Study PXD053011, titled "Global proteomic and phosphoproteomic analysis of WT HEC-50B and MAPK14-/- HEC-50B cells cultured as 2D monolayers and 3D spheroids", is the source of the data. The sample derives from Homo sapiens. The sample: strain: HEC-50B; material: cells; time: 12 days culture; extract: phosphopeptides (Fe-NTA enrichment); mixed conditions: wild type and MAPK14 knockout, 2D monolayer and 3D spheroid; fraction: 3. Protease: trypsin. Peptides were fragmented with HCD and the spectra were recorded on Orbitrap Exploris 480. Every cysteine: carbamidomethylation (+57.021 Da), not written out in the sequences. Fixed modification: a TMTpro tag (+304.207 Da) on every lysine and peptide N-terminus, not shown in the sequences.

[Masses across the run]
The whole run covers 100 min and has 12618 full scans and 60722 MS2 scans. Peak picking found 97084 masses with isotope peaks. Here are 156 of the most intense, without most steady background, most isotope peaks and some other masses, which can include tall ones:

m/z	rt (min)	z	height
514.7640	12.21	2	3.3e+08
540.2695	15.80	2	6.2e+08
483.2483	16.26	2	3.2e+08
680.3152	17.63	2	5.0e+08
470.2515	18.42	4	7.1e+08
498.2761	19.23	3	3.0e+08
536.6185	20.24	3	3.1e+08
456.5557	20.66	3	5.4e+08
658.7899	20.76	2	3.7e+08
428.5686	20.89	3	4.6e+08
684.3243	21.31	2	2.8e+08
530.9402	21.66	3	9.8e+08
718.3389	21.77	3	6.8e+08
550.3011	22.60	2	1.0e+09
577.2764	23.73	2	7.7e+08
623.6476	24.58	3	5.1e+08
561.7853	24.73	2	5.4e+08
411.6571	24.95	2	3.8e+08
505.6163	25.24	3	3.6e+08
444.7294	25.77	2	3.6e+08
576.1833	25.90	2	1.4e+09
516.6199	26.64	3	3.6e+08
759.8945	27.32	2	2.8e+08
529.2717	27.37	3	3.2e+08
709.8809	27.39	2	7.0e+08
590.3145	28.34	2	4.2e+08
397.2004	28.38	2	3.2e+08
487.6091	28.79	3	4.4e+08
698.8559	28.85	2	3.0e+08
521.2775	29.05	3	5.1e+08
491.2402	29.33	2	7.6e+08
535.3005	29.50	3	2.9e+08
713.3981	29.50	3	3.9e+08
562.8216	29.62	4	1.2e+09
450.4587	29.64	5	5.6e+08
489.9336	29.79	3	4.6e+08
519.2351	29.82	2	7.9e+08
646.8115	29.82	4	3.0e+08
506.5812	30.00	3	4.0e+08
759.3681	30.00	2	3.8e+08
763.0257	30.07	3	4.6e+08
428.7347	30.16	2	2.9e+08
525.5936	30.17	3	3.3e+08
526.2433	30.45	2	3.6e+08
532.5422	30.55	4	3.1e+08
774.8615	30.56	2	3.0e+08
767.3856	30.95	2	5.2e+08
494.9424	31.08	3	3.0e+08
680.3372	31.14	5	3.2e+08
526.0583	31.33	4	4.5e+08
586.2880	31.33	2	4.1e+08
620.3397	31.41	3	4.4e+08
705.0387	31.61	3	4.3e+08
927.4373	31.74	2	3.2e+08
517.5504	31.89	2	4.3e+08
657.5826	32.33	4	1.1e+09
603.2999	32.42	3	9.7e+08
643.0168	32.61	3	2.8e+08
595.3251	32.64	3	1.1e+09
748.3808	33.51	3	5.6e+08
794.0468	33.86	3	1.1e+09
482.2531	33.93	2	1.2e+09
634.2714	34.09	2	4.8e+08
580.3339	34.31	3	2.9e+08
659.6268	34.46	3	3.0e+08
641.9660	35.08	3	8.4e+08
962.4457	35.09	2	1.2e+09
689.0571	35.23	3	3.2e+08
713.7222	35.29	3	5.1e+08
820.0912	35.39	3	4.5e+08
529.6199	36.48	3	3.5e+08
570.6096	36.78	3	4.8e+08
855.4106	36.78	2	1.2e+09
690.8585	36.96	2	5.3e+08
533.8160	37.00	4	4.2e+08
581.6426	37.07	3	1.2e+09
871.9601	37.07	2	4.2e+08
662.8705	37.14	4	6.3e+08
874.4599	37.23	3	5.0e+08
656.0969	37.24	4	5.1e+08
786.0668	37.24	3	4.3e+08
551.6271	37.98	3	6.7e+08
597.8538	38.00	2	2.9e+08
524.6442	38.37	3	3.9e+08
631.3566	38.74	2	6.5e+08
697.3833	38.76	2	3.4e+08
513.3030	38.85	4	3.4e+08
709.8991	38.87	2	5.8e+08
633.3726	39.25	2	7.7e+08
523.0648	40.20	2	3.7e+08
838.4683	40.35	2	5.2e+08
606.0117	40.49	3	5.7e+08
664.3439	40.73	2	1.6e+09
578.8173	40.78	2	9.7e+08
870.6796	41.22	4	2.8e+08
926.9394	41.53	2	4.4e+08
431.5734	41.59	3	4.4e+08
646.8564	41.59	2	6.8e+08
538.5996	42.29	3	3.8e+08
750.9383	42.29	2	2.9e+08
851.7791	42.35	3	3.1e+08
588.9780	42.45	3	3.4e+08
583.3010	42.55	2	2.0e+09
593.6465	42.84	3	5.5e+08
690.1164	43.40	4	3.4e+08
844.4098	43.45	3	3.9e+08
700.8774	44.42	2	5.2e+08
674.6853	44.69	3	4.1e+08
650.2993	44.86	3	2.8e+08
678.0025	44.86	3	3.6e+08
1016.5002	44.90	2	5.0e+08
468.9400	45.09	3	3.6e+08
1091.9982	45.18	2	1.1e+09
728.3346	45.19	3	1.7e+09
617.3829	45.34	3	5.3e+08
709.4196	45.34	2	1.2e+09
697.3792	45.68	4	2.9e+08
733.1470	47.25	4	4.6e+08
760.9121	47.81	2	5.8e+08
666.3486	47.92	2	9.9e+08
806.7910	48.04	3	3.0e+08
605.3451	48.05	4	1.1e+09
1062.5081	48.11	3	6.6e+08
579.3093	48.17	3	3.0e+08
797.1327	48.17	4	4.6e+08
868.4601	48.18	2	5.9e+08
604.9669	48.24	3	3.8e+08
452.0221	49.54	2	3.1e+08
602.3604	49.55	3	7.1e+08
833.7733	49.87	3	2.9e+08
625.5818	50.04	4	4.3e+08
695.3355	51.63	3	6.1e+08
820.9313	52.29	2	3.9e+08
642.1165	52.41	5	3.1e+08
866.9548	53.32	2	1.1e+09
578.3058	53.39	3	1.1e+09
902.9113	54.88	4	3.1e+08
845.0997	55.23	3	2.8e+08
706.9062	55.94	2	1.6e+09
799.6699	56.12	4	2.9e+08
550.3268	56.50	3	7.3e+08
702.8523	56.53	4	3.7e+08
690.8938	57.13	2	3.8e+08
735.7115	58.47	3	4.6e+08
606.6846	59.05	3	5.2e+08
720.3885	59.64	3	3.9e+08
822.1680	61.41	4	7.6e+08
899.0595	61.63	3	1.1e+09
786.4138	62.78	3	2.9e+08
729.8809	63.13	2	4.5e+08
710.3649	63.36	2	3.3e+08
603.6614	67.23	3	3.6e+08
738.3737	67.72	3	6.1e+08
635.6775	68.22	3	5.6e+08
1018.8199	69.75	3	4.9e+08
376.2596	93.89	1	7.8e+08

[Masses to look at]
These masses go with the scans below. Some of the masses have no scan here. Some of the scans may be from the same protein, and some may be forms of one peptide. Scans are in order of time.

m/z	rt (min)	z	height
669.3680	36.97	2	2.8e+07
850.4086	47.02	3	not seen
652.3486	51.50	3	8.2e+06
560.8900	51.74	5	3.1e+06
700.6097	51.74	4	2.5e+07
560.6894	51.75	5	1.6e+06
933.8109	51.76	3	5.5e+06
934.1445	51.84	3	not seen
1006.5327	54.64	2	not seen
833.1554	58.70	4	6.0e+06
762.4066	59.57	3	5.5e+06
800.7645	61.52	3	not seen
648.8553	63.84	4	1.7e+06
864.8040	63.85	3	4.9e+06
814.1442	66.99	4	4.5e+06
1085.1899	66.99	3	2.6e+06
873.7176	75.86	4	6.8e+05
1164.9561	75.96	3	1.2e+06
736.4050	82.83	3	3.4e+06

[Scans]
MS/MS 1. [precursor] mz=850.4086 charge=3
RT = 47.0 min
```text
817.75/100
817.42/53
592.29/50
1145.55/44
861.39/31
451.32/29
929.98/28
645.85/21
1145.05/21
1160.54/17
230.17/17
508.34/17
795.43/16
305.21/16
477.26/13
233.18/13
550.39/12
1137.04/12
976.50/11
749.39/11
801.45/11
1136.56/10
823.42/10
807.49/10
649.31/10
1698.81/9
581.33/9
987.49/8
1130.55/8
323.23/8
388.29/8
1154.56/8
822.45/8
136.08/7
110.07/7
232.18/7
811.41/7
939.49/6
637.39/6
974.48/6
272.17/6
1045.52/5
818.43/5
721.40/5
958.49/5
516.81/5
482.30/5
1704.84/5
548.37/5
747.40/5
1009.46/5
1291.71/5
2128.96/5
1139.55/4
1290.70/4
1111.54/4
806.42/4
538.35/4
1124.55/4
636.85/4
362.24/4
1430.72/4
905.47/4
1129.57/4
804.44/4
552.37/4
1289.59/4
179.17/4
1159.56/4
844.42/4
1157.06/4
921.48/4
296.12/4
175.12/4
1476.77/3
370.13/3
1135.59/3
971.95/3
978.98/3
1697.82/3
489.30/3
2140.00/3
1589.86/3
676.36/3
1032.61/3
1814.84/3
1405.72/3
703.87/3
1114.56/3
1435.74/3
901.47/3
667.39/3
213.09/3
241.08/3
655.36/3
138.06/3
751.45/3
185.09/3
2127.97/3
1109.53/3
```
Fragment ions:
ion	m/z
y1	451.32
y2	508.34
y3	637.39
y5	807.49
y6++	482.30
y12++	844.42
y15++	978.98
b1	362.24
b2	477.26
b3	592.29
b4	649.31
b6	861.39
b7	974.48
b8	1045.52
b9	1160.54
b10	1289.59
y7-H3PO4	1032.61
y7-H3PO4++	516.81
y8-H3PO4++	581.33
y9-H3PO4	1290.70
y9-H3PO4++	645.85
y10-H3PO4	1405.72
y11-H3PO4	1476.77
y12-H3PO4	1589.86
y12-H3PO4++	795.43
y14-H3PO4++	901.47
y15-H3PO4++	929.98
y16-H3PO4++	987.49
b16-H3PO4++	971.95
precursor-H3PO4+++	817.42
int(PD-CO)	185.09
int(PD)	213.09
intact tag	305.21
precursor-H3PO4+++ isotope	817.75
y9-H3PO4 isotope	1291.71
Top hit: GDDGPDIADEES[Phospho]RGLEGK as its M+1 isotope
Confidence: 0.99
Runners-up: n/a
Protein: Histone-lysine N-methyltransferase 2D (KMT2D, O14686)

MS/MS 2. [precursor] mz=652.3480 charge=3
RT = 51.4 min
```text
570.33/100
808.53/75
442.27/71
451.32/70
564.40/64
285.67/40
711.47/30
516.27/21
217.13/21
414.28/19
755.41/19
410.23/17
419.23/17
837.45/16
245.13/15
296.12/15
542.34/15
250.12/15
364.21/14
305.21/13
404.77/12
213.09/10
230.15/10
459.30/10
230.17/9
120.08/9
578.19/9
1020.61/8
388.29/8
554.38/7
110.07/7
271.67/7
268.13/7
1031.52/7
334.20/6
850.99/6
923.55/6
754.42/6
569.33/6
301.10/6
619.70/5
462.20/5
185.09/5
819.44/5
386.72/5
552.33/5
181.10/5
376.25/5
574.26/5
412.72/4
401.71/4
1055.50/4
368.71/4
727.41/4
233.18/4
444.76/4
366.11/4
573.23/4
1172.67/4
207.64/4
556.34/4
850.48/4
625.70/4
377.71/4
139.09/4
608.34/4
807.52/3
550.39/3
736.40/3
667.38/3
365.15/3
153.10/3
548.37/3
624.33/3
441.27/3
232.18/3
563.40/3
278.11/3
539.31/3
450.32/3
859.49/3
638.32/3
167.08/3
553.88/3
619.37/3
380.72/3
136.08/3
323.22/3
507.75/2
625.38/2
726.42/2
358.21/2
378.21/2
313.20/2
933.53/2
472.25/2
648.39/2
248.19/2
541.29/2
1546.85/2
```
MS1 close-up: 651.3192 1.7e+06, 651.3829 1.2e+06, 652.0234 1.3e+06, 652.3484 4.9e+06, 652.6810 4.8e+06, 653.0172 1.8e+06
Fragment ions:
ion	m/z
y1	451.32
y2	564.40
y3	711.47
y4	808.53
y4++	404.77
y5	923.55
y6	1020.61
b1	442.27
b2	570.33
b2++	285.67
b3	667.38
b3++	334.20
b4	754.42
b4++	377.71
b7++	574.26
b2-H2O	552.33
b4-H2O	736.40
b4-H2O++	368.71
b5-H3PO4	837.45
b5-H3PO4++	419.23
a1	414.28
a2	542.34
a4	726.42
int(PS-H2O)	167.08
int(PS)	185.09
int(PD)	213.09
int(PF-CO)	217.13
int(PF)	245.13
int(PFL)	358.21
int(PST[Phospho])	366.11
int(PST[Phospho]PD)	578.19
H immonium	110.07
F immonium	120.08
intact tag	305.21
Top hit: HQPST[Phospho]PDPFLK
Confidence: 0.95
Runners-up: n/a
Protein: Histone-lysine N-methyltransferase 2D (KMT2D, O14686)

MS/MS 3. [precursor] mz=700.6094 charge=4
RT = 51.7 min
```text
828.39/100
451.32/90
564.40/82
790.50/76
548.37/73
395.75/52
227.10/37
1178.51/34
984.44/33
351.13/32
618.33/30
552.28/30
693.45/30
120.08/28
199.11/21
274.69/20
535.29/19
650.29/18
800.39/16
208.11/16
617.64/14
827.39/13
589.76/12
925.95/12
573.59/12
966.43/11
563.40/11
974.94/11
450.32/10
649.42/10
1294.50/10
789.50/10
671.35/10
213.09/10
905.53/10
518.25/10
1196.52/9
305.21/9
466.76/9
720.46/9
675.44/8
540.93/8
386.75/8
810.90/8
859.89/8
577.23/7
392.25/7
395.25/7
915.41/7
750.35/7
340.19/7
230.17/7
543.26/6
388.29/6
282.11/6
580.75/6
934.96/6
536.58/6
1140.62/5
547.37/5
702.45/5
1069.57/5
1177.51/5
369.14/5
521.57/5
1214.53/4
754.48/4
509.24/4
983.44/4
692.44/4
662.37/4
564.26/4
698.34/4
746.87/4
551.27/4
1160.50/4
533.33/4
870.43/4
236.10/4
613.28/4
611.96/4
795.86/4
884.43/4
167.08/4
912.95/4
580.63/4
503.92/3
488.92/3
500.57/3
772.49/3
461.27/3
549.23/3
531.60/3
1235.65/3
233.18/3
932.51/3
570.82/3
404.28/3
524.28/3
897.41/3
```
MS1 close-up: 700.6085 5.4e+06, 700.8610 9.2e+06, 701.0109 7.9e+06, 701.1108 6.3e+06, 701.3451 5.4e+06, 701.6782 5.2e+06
Fragment ions:
ion	m/z
y1	451.32
y2	548.37
y2++	274.69
y3	649.42
y4	720.46
b1	404.28
b2	533.33
b3	662.37
b6	932.51
b6++	466.76
b7	1069.57
b7++	535.29
b11++	795.86
b12++	859.89
b12+++	573.59
y4-H2O	702.45
y13-NH3++	925.95
b9-H3PO4	1235.65
b9-H3PO4++	618.33
b11-H3PO4++	746.87
b12-H3PO4++	810.90
b13-H3PO4++	884.43
b14-H3PO4++	934.96
b14-H2O++	974.94
F immonium	120.08
intact tag	305.21
Top hit: VEEGGRHPS[Phospho]PCQFTIATPK
Confidence: 0.99
Runners-up: n/a
Protein: Histone-lysine N-methyltransferase 2D (KMT2D, O14686)

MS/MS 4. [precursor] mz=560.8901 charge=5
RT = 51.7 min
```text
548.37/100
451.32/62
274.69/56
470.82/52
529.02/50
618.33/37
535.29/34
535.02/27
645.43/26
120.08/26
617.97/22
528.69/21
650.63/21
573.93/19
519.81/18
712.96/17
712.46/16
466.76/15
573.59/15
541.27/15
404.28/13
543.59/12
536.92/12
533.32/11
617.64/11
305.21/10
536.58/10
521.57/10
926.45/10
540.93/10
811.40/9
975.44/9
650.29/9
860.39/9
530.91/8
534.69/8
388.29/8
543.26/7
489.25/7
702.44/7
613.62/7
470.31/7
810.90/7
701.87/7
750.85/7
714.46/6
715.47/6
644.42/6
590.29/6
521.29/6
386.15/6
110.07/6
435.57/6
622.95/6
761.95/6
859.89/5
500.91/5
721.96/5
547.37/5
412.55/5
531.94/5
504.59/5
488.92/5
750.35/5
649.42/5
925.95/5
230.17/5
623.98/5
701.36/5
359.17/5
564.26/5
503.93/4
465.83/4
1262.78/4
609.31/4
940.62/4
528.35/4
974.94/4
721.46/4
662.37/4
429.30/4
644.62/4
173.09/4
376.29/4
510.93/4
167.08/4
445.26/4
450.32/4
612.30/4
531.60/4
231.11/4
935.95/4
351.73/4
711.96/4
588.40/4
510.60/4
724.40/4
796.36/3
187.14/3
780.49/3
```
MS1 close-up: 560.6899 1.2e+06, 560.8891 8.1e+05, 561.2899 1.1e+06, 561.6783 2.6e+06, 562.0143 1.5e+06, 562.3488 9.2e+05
Fragment ions:
ion	m/z
y1	451.32
y2	548.37
y2++	274.69
y3	649.42
b1	404.28
b2	533.32
b3	662.37
b6++	466.76
b7++	535.29
b11+++	530.91
b12++	859.89
b12+++	573.59
y4-H2O	702.44
y4-H2O++	351.73
y13-NH3++	925.95
b9-H3PO4++	618.33
b12-H3PO4++	810.90
b14-H2O++	974.94
b14-NH3++	975.44
a1	376.29
int(PCQ)	386.15
H immonium	110.07
F immonium	120.08
intact tag	305.21
b12+++ isotope	573.93
b12-H3PO4++ isotope	811.40
b12++ isotope	860.39
y13-NH3++ isotope	926.45
Top hit: VEEGGRHPS[Phospho]PCQFTIATPK as its M+1 isotope
Confidence: 0.95
Runners-up: n/a
Protein: Histone-lysine N-methyltransferase 2D (KMT2D, O14686)

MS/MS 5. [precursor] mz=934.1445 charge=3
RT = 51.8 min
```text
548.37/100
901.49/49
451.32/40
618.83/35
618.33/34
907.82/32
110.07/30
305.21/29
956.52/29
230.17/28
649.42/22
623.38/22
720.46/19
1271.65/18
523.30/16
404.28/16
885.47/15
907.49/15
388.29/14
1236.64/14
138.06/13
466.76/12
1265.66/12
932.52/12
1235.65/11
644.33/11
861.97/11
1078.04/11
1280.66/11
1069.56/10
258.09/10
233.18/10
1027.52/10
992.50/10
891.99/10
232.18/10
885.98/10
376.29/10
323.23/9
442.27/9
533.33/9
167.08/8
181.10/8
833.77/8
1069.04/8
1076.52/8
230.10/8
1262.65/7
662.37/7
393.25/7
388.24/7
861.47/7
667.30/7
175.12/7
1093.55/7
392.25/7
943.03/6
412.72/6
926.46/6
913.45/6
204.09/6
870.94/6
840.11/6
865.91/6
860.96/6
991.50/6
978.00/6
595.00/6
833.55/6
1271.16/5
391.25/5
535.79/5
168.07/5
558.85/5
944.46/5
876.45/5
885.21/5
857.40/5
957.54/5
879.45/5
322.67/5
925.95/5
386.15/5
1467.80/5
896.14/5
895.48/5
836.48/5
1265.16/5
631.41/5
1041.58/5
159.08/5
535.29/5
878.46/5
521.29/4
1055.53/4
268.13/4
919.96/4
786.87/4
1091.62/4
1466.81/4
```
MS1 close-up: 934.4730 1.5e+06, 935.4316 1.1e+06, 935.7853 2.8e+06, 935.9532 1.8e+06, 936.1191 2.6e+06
Fragment ions:
ion	m/z
y1	451.32
y2	548.37
y3	649.42
y4	720.46
y5	833.55
y10	1466.81
b1	404.28
b2	533.33
b3	662.37
b6	932.52
b6++	466.76
b7	1069.56
b7++	535.29
y3-H2O	631.41
y13-H3PO4++	885.47
y13-NH3++	925.95
b9-H3PO4	1235.65
b9-H3PO4++	618.33
b15-H3PO4++	991.50
a1	376.29
a7	1041.58
int(PCQ)	386.15
H immonium	110.07
intact tag	305.21
b7++ isotope	535.79
b9-H3PO4++ isotope	618.83
y13-NH3++ isotope	926.46
b9-H3PO4 isotope	1236.64
y10 isotope	1467.80
Top hit: VEEGGRHPS[Phospho]PCQFTIATPK as its M+1 isotope
Confidence: 0.99
Runners-up: n/a
Protein: Histone-lysine N-methyltransferase 2D (KMT2D, O14686)

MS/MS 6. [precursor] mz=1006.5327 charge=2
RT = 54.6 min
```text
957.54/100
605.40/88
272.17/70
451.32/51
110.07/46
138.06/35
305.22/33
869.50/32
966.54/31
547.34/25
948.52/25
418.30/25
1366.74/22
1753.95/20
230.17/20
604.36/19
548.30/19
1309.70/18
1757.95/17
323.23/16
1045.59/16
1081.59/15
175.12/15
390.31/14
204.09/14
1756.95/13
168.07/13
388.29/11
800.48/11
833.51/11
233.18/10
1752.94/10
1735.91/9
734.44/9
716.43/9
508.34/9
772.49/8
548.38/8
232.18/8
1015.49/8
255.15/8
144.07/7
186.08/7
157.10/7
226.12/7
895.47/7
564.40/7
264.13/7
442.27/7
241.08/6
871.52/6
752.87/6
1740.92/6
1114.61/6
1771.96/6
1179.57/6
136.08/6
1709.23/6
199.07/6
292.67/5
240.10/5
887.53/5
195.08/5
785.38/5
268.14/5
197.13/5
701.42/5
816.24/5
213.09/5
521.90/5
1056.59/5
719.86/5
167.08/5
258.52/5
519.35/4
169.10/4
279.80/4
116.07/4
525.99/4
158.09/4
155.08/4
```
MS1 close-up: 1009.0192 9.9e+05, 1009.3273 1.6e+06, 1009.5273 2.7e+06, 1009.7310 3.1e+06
Fragment ions:
ion	m/z
y1	451.32
y2	508.34
y3	605.40
y4	734.44
y5	833.51
y6	948.52
y7	1045.59
b1	418.30
b2	547.34
b3	604.36
b4	701.42
b5	800.48
b8	1179.57
y4-H2O	716.43
y8-H3PO4	1114.61
b6-H3PO4	869.50
b8-H3PO4	1081.59
b10-H3PO4	1309.70
a1	390.31
a2	519.35
a5	772.49
precursor-H3PO4++	957.54
int(GP)	155.08
int(PV)	197.13
int(PD)	213.09
intact tag	305.22
Top hit: LEGPVS[Phospho]PDVEPGK
Confidence: 0.99
Runners-up: n/a
Protein: Histone-lysine N-methyltransferase 2D (KMT2D, O14686)

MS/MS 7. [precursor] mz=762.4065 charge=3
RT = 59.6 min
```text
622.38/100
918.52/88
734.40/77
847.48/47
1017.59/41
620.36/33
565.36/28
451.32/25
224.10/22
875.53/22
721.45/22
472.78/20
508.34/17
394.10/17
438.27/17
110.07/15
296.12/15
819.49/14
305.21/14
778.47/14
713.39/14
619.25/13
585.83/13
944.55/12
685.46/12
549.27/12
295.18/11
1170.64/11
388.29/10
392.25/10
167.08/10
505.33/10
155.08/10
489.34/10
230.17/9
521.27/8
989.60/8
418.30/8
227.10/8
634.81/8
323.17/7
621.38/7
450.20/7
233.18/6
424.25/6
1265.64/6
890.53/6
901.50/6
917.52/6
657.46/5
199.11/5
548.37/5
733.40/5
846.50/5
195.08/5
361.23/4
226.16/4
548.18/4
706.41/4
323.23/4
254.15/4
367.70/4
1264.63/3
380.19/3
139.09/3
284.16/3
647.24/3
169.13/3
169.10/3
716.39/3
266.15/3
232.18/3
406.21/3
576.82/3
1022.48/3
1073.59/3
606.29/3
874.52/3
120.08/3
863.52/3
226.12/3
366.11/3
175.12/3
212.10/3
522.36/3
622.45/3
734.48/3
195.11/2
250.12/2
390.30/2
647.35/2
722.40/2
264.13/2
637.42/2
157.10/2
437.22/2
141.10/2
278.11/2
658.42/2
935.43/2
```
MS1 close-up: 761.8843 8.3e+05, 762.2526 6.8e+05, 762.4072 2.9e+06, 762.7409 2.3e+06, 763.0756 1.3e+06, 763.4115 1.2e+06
Fragment ions:
ion	m/z
y1	451.32
y2	508.34
y3	565.36
y4	622.38
y5	721.45
y5++	361.23
y6	778.47
y7	875.53
y7++	438.27
y10++	634.81
b1	392.25
b2	505.33
b3	620.36
b4	734.40
b5	847.48
b6	918.52
b7	1017.59
y8-H3PO4	944.55
y8-H3PO4++	472.78
y9-H3PO4	1073.59
y10-H3PO4	1170.64
y10-H3PO4++	585.83
b4-H2O	716.39
b6-NH3	901.50
a4	706.41
a5	819.49
a6	890.53
a7	989.60
int(PG)	155.08
int(GV)	157.10
int(PE-CO)	199.11
int(PE)	227.10
int(PGV)	254.15
int(PES[Phospho])	394.10
int(PES[Phospho]PG)	548.18
int(PES[Phospho]PGV)	647.24
intact tag	305.21
Top hit: SLDNLAVPES[Phospho]PGVGGGK
Confidence: 0.99
Runners-up: n/a
Protein: Histone-lysine N-methyltransferase 2D (KMT2D, O14686)

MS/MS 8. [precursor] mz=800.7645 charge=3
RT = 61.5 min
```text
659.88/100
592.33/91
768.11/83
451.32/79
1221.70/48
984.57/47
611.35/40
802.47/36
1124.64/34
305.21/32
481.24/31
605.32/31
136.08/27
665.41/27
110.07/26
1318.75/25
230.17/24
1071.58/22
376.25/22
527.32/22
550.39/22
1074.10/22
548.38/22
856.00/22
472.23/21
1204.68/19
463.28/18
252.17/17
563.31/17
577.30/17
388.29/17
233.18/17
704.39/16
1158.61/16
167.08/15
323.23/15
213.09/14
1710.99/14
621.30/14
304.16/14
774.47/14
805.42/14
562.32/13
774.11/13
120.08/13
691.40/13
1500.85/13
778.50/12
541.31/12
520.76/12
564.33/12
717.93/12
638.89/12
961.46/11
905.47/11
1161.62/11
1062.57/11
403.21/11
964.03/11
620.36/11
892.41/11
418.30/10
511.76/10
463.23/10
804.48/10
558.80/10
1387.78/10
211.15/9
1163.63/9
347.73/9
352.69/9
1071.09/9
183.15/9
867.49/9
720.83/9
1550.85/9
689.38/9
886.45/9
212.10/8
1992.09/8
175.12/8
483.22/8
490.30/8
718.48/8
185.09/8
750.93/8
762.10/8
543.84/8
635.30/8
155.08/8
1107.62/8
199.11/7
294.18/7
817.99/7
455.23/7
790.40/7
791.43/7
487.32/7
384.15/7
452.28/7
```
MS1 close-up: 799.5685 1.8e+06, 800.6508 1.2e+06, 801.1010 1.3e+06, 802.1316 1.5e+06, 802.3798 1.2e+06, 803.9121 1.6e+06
Fragment ions:
ion	m/z
y1	451.32
y3++	347.73
y7	1124.64
y8	1221.70
y8++	611.35
y9	1318.75
y9++	659.88
b1	376.25
b2	463.28
b3	592.33
b4	689.38
b5	802.47
y7-NH3	1107.62
y8-NH3	1204.68
y10-H3PO4	1387.78
y11-H3PO4	1500.85
y11-H3PO4++	750.93
y13-H3PO4	1710.99
y13-H3PO4++	856.00
y15-H3PO4++	964.03
b7-H3PO4	984.57
a3	564.33
a5	774.47
precursor-H3PO4+++	768.11
int(PL-CO)	183.15
int(PL)	211.15
F immonium	120.08
intact tag	305.21
Top hit: ASEPLLS[Phospho]PPPFGESRK
Confidence: 0.99
Runners-up: n/a
Protein: Histone-lysine N-methyltransferase 2D (KMT2D, O14686)

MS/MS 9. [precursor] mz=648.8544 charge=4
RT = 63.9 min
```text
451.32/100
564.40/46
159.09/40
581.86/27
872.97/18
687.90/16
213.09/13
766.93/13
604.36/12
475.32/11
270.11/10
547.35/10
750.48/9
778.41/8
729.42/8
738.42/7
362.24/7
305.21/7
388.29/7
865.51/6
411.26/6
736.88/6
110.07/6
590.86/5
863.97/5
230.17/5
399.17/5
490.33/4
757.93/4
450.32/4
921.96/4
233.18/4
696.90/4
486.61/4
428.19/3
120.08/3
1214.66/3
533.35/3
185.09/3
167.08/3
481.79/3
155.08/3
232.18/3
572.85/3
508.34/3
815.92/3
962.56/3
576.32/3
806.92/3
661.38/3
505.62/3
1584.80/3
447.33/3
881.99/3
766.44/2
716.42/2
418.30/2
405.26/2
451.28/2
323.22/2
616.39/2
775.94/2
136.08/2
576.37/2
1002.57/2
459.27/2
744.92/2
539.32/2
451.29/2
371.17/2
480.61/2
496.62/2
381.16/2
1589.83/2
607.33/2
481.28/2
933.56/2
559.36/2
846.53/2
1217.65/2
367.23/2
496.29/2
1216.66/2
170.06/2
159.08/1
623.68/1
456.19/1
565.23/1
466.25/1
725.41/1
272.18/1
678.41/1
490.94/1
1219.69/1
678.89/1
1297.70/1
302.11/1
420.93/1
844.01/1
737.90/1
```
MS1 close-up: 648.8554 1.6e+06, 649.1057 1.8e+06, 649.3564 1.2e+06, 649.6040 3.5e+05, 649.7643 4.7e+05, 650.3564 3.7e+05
Fragment ions:
ion	m/z
y1	451.32
y2	564.40
y3	750.48
y4	865.51
y5	962.56
y5++	481.79
b1	362.24
b2	475.32
b3	604.36
b4	661.38
b5++	547.35
b8++	736.88
b10++	815.92
b12++	921.96
y3-NH3++	367.23
y8-H2O	1217.65
b6-H3PO4++	581.86
b8-H3PO4++	687.90
b9-H3PO4++	738.42
b9-H2O++	778.41
b10-H3PO4++	766.93
b10-H2O++	806.92
b12-H3PO4++	872.97
a2	447.33
a3	576.37
int(GP)	155.08
int(PD-CO)	185.09
int(PD)	213.09
int(GPD)	270.11
int(DW)	302.11
int(PDW)	399.17
int(GPDW)	456.19
int(GK)	490.33
W immonium	159.09
intact tag	305.21
Top hit: GLEGKS[Phospho]PDTGPDWLK
Confidence: 0.98
Runners-up: n/a
Protein: Histone-lysine N-methyltransferase 2D (KMT2D, O14686)

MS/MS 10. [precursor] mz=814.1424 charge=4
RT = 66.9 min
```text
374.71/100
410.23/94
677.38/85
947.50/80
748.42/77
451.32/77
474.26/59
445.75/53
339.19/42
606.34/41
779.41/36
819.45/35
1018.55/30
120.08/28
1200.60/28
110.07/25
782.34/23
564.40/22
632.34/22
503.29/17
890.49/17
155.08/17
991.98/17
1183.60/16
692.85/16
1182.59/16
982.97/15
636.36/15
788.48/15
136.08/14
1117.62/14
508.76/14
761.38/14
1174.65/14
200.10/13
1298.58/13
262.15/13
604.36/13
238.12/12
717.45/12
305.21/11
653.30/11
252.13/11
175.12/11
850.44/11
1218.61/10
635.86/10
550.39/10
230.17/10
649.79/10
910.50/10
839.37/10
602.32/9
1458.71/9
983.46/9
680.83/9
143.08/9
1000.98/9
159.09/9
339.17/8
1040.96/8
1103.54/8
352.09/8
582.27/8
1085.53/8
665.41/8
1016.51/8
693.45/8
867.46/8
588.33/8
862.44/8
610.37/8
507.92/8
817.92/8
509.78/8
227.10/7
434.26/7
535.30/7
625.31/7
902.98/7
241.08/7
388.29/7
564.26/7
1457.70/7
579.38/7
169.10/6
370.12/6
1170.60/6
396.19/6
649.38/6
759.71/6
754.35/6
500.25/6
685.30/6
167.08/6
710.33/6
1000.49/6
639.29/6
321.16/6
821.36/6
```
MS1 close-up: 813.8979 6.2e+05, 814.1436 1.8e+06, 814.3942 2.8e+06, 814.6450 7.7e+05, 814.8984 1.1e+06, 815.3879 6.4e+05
Fragment ions:
ion	m/z
y1	175.12
y2	262.15
y4	503.29
y5	632.34
y6	779.41
y7	850.44
y11	1298.58
y11++	649.79
b1	434.26
b2	535.30
b3	606.34
b4	677.38
b5	748.42
b6	819.45
b7	890.49
b9	1018.55
b10	1117.62
b11	1174.65
y9-H3PO4	1016.51
y9-H3PO4++	508.76
y10-H3PO4	1103.54
y11-H3PO4	1200.60
y14-H3PO4	1457.70
b3-H2O	588.33
a4	649.38
int(AA)	143.08
int(GP)	155.08
int(PA)	169.10
int(AAG)	200.10
int(EP)	227.10
int(GPP)	252.13
int(PPGS)	339.17
int(PSS[Phospho])	352.09
int(PPGSWG)	582.27
F immonium	120.08
W immonium	159.09
intact tag	305.21
y14-H3PO4 isotope	1458.71
Top hit: ETAAAAAGAVGPPGSWGAEPSS[Phospho]PAFEQLSR
Confidence: 0.98
Runners-up: n/a
Protein: Histone-lysine N-methyltransferase 2D (KMT2D, O14686)

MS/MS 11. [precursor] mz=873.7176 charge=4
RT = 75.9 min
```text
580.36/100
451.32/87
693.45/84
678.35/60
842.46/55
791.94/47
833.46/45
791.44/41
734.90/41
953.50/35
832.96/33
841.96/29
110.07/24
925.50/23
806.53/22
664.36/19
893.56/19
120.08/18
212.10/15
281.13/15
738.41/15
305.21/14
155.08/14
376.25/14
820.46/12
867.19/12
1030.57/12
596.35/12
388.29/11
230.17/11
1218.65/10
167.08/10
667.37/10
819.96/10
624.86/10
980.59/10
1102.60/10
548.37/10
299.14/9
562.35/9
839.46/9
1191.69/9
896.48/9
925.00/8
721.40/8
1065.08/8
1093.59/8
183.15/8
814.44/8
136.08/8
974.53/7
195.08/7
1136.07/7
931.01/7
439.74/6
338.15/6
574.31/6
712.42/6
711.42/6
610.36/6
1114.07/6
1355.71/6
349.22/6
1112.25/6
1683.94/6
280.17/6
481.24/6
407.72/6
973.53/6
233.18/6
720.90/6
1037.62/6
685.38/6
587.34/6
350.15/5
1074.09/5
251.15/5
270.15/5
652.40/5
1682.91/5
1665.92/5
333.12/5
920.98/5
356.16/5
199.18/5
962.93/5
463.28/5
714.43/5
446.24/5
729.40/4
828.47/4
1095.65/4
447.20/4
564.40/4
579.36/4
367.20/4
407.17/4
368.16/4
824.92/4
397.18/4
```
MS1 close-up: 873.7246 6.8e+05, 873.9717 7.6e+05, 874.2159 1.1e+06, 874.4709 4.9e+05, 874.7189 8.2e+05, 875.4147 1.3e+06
Fragment ions:
ion	m/z
y1	451.32
y2	580.36
y3	693.45
y4	806.53
y5	893.56
y6	980.59
y7	1037.62
y9	1191.69
y9++	596.35
y10++	624.86
b1	376.25
b2	463.28
b3	610.36
b4	667.37
b5	738.41
b6	839.46
b7	896.48
b8	953.50
b11	1218.65
b12	1355.71
b12++	678.35
b13++	734.90
b14++	791.44
b15	1682.91
b15++	841.96
y2-H2O	562.35
y9-H2O++	587.34
b15-H2O++	832.96
b17-H3PO4++	925.00
b18-H3PO4++	973.53
a8	925.50
int(GP)	155.08
int(GGP)	212.10
int(HL)	251.15
int(SGPG)	299.14
H immonium	110.07
F immonium	120.08
intact tag	305.21
b14++ isotope	791.94
b15-H2O++ isotope	833.46
b15++ isotope	842.46
Top hit: ASFGATGGPPAHLLTPS[Phospho]PLSGPGGSSLLEK
Confidence: 0.90
Runners-up: ASFGATGGPPAHLLT[Phospho]PSPLSGPGGSSLLEK - 0.05
Protein: Histone-lysine N-methyltransferase 2D (KMT2D, O14686)

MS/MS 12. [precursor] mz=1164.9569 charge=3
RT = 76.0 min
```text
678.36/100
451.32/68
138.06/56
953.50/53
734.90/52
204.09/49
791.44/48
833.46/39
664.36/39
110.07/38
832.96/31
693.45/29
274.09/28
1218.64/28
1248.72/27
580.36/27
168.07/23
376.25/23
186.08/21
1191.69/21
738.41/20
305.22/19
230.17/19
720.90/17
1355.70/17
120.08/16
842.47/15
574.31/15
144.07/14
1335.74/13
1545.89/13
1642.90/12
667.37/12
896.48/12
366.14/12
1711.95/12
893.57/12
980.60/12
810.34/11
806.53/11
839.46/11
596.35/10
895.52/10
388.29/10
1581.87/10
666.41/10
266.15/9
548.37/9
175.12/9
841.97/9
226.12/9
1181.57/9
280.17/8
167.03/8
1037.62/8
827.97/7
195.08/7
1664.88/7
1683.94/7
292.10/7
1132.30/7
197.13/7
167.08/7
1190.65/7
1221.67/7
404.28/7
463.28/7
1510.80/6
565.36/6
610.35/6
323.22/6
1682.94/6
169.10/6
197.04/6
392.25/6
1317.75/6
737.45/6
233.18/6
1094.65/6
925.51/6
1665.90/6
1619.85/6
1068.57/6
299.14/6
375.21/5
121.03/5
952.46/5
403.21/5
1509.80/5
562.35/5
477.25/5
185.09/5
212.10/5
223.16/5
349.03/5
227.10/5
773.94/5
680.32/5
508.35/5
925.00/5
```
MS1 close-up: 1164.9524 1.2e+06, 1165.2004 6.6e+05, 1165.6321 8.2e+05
Fragment ions:
ion	m/z
y1	451.32
y2	580.36
y3	693.45
y4	806.53
y5	893.57
y6	980.60
y7	1037.62
y8	1094.65
y9	1191.69
y9++	596.35
y10	1248.72
y11	1335.74
y13	1545.89
y21++	1221.67
b1	376.25
b2	463.28
b3	610.35
b4	667.37
b5	738.41
b6	839.46
b7	896.48
b8	953.50
b11	1218.64
b12	1355.70
b12++	678.36
b13++	734.90
b14	1581.87
b14++	791.44
b15	1682.94
b15++	841.97
y2-H2O	562.35
y15-H3PO4	1711.95
b15-H2O++	832.96
b17-H3PO4++	925.00
a8	925.51
a11	1190.65
int(PA)	169.10
int(GGP)	212.10
int(PPA)	266.15
int(SGPG)	299.14
int(PPAH)	403.21
H immonium	110.07
F immonium	120.08
intact tag	305.22
b15-H2O++ isotope	833.46
b15++ isotope	842.47
b15 isotope	1683.94
Top hit: ASFGATGGPPAHLLTPS[Phospho]PLSGPGGSSLLEK as its M+1 isotope
Confidence: 0.95
Runners-up: n/a
Protein: Histone-lysine N-methyltransferase 2D (KMT2D, O14686)

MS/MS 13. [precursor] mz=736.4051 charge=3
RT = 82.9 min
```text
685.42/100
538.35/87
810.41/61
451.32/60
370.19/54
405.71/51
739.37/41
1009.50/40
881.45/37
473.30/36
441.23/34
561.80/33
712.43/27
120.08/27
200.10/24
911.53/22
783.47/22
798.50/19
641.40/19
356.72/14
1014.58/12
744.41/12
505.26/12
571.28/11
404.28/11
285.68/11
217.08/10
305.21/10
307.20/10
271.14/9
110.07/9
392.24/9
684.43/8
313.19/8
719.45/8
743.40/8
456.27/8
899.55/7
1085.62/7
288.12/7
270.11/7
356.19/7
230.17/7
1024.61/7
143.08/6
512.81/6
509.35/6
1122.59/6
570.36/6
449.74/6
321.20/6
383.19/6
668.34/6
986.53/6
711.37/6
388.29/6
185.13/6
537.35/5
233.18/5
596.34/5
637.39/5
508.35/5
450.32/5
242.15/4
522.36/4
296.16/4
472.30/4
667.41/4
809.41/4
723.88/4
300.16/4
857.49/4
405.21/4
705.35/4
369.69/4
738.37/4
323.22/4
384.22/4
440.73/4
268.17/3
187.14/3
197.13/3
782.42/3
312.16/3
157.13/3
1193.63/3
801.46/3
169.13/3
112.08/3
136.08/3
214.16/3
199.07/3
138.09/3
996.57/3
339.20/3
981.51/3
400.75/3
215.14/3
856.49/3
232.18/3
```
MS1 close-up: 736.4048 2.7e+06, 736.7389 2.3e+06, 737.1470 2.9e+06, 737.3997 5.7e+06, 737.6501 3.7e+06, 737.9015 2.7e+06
Fragment ions:
ion	m/z
y1	451.32
y2	538.35
y3	685.42
y4	798.50
y5	899.55
y6	1014.58
y7	1085.62
b1	404.28
b2	571.28
b3	668.34
b4	739.37
b5	810.41
b6	881.45
b7	1009.50
b8	1122.59
b9	1193.63
y3-H2O	667.41
y6-H2O	996.57
b2-H3PO4	473.30
b3-H3PO4	570.36
b4-H3PO4	641.40
b5-H3PO4	712.43
b6-H3PO4	783.47
b7-H3PO4	911.53
b8-H3PO4	1024.61
a5	782.42
a7	981.51
int(AA)	143.08
int(LA-CO)	157.13
int(LA)	185.13
int(TL-CO)	187.14
int(TL-H2O)	197.13
int(DT-H2O)	199.07
int(AQ)	200.10
int(QL-CO)	214.16
int(TL)	215.14
int(DT)	217.08
int(QL)	242.15
int(ADT-H2O)	270.11
int(AAQ)	271.14
int(ADT)	288.12
int(LAD)	300.16
int(AQL)	313.19
int(AAQL)	384.22
F immonium	120.08
intact tag	305.21
Top hit: VS[Phospho]PAAAQLADTLFSK
Confidence: 0.99
Runners-up: n/a
Protein: Histone-lysine N-methyltransferase 2D (KMT2D, O14686)
Probably mixed in: GYAFIEFASFEDAK (3+), giving y2 522.36, b3 596.34, y3 637.39, b4 743.40, b5 856.49

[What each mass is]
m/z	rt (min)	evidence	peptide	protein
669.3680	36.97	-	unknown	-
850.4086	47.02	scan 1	GDDGPDIADEES[Phospho]RGLEGK as its M+1 isotope	KMT2D
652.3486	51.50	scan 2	HQPST[Phospho]PDPFLK	KMT2D
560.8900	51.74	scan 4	VEEGGRHPS[Phospho]PCQFTIATPK as its M+1 isotope	KMT2D
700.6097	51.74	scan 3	VEEGGRHPS[Phospho]PCQFTIATPK	KMT2D
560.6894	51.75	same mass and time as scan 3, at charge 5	VEEGGRHPS[Phospho]PCQFTIATPK	KMT2D
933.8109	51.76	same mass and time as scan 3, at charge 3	VEEGGRHPS[Phospho]PCQFTIATPK	KMT2D
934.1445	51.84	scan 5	VEEGGRHPS[Phospho]PCQFTIATPK as its M+1 isotope	KMT2D
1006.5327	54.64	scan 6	LEGPVS[Phospho]PDVEPGK	KMT2D
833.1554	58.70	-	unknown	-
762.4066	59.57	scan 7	SLDNLAVPES[Phospho]PGVGGGK	KMT2D
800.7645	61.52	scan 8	ASEPLLS[Phospho]PPPFGESRK	KMT2D
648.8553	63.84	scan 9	GLEGKS[Phospho]PDTGPDWLK	KMT2D
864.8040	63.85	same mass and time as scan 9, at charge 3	GLEGKS[Phospho]PDTGPDWLK	KMT2D
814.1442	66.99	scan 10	ETAAAAAGAVGPPGSWGAEPSS[Phospho]PAFEQLSR	KMT2D
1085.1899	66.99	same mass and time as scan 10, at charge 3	ETAAAAAGAVGPPGSWGAEPSS[Phospho]PAFEQLSR	KMT2D
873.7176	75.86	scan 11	ASFGATGGPPAHLLTPS[Phospho]PLSGPGGSSLLEK (site uncertain)	KMT2D
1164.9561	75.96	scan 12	ASFGATGGPPAHLLTPS[Phospho]PLSGPGGSSLLEK as its M+1 isotope	KMT2D
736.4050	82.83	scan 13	VS[Phospho]PAAAQLADTLFSK	KMT2D

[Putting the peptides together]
- Scans 1, 2, 3, 4, 5, 6, 7, 8, 9, 10, 11, 12 and 13: 10 peptides of Histone-lysine N-methyltransferase 2D (KMT2D, O14686). These scans cover residues 1666-1678, 1823-1840, 2236-2246, 2251-2283, 2705-2734, 3122-3140, 3183-3212, 4358-4372 and 4844-4858 of its 5537 residues.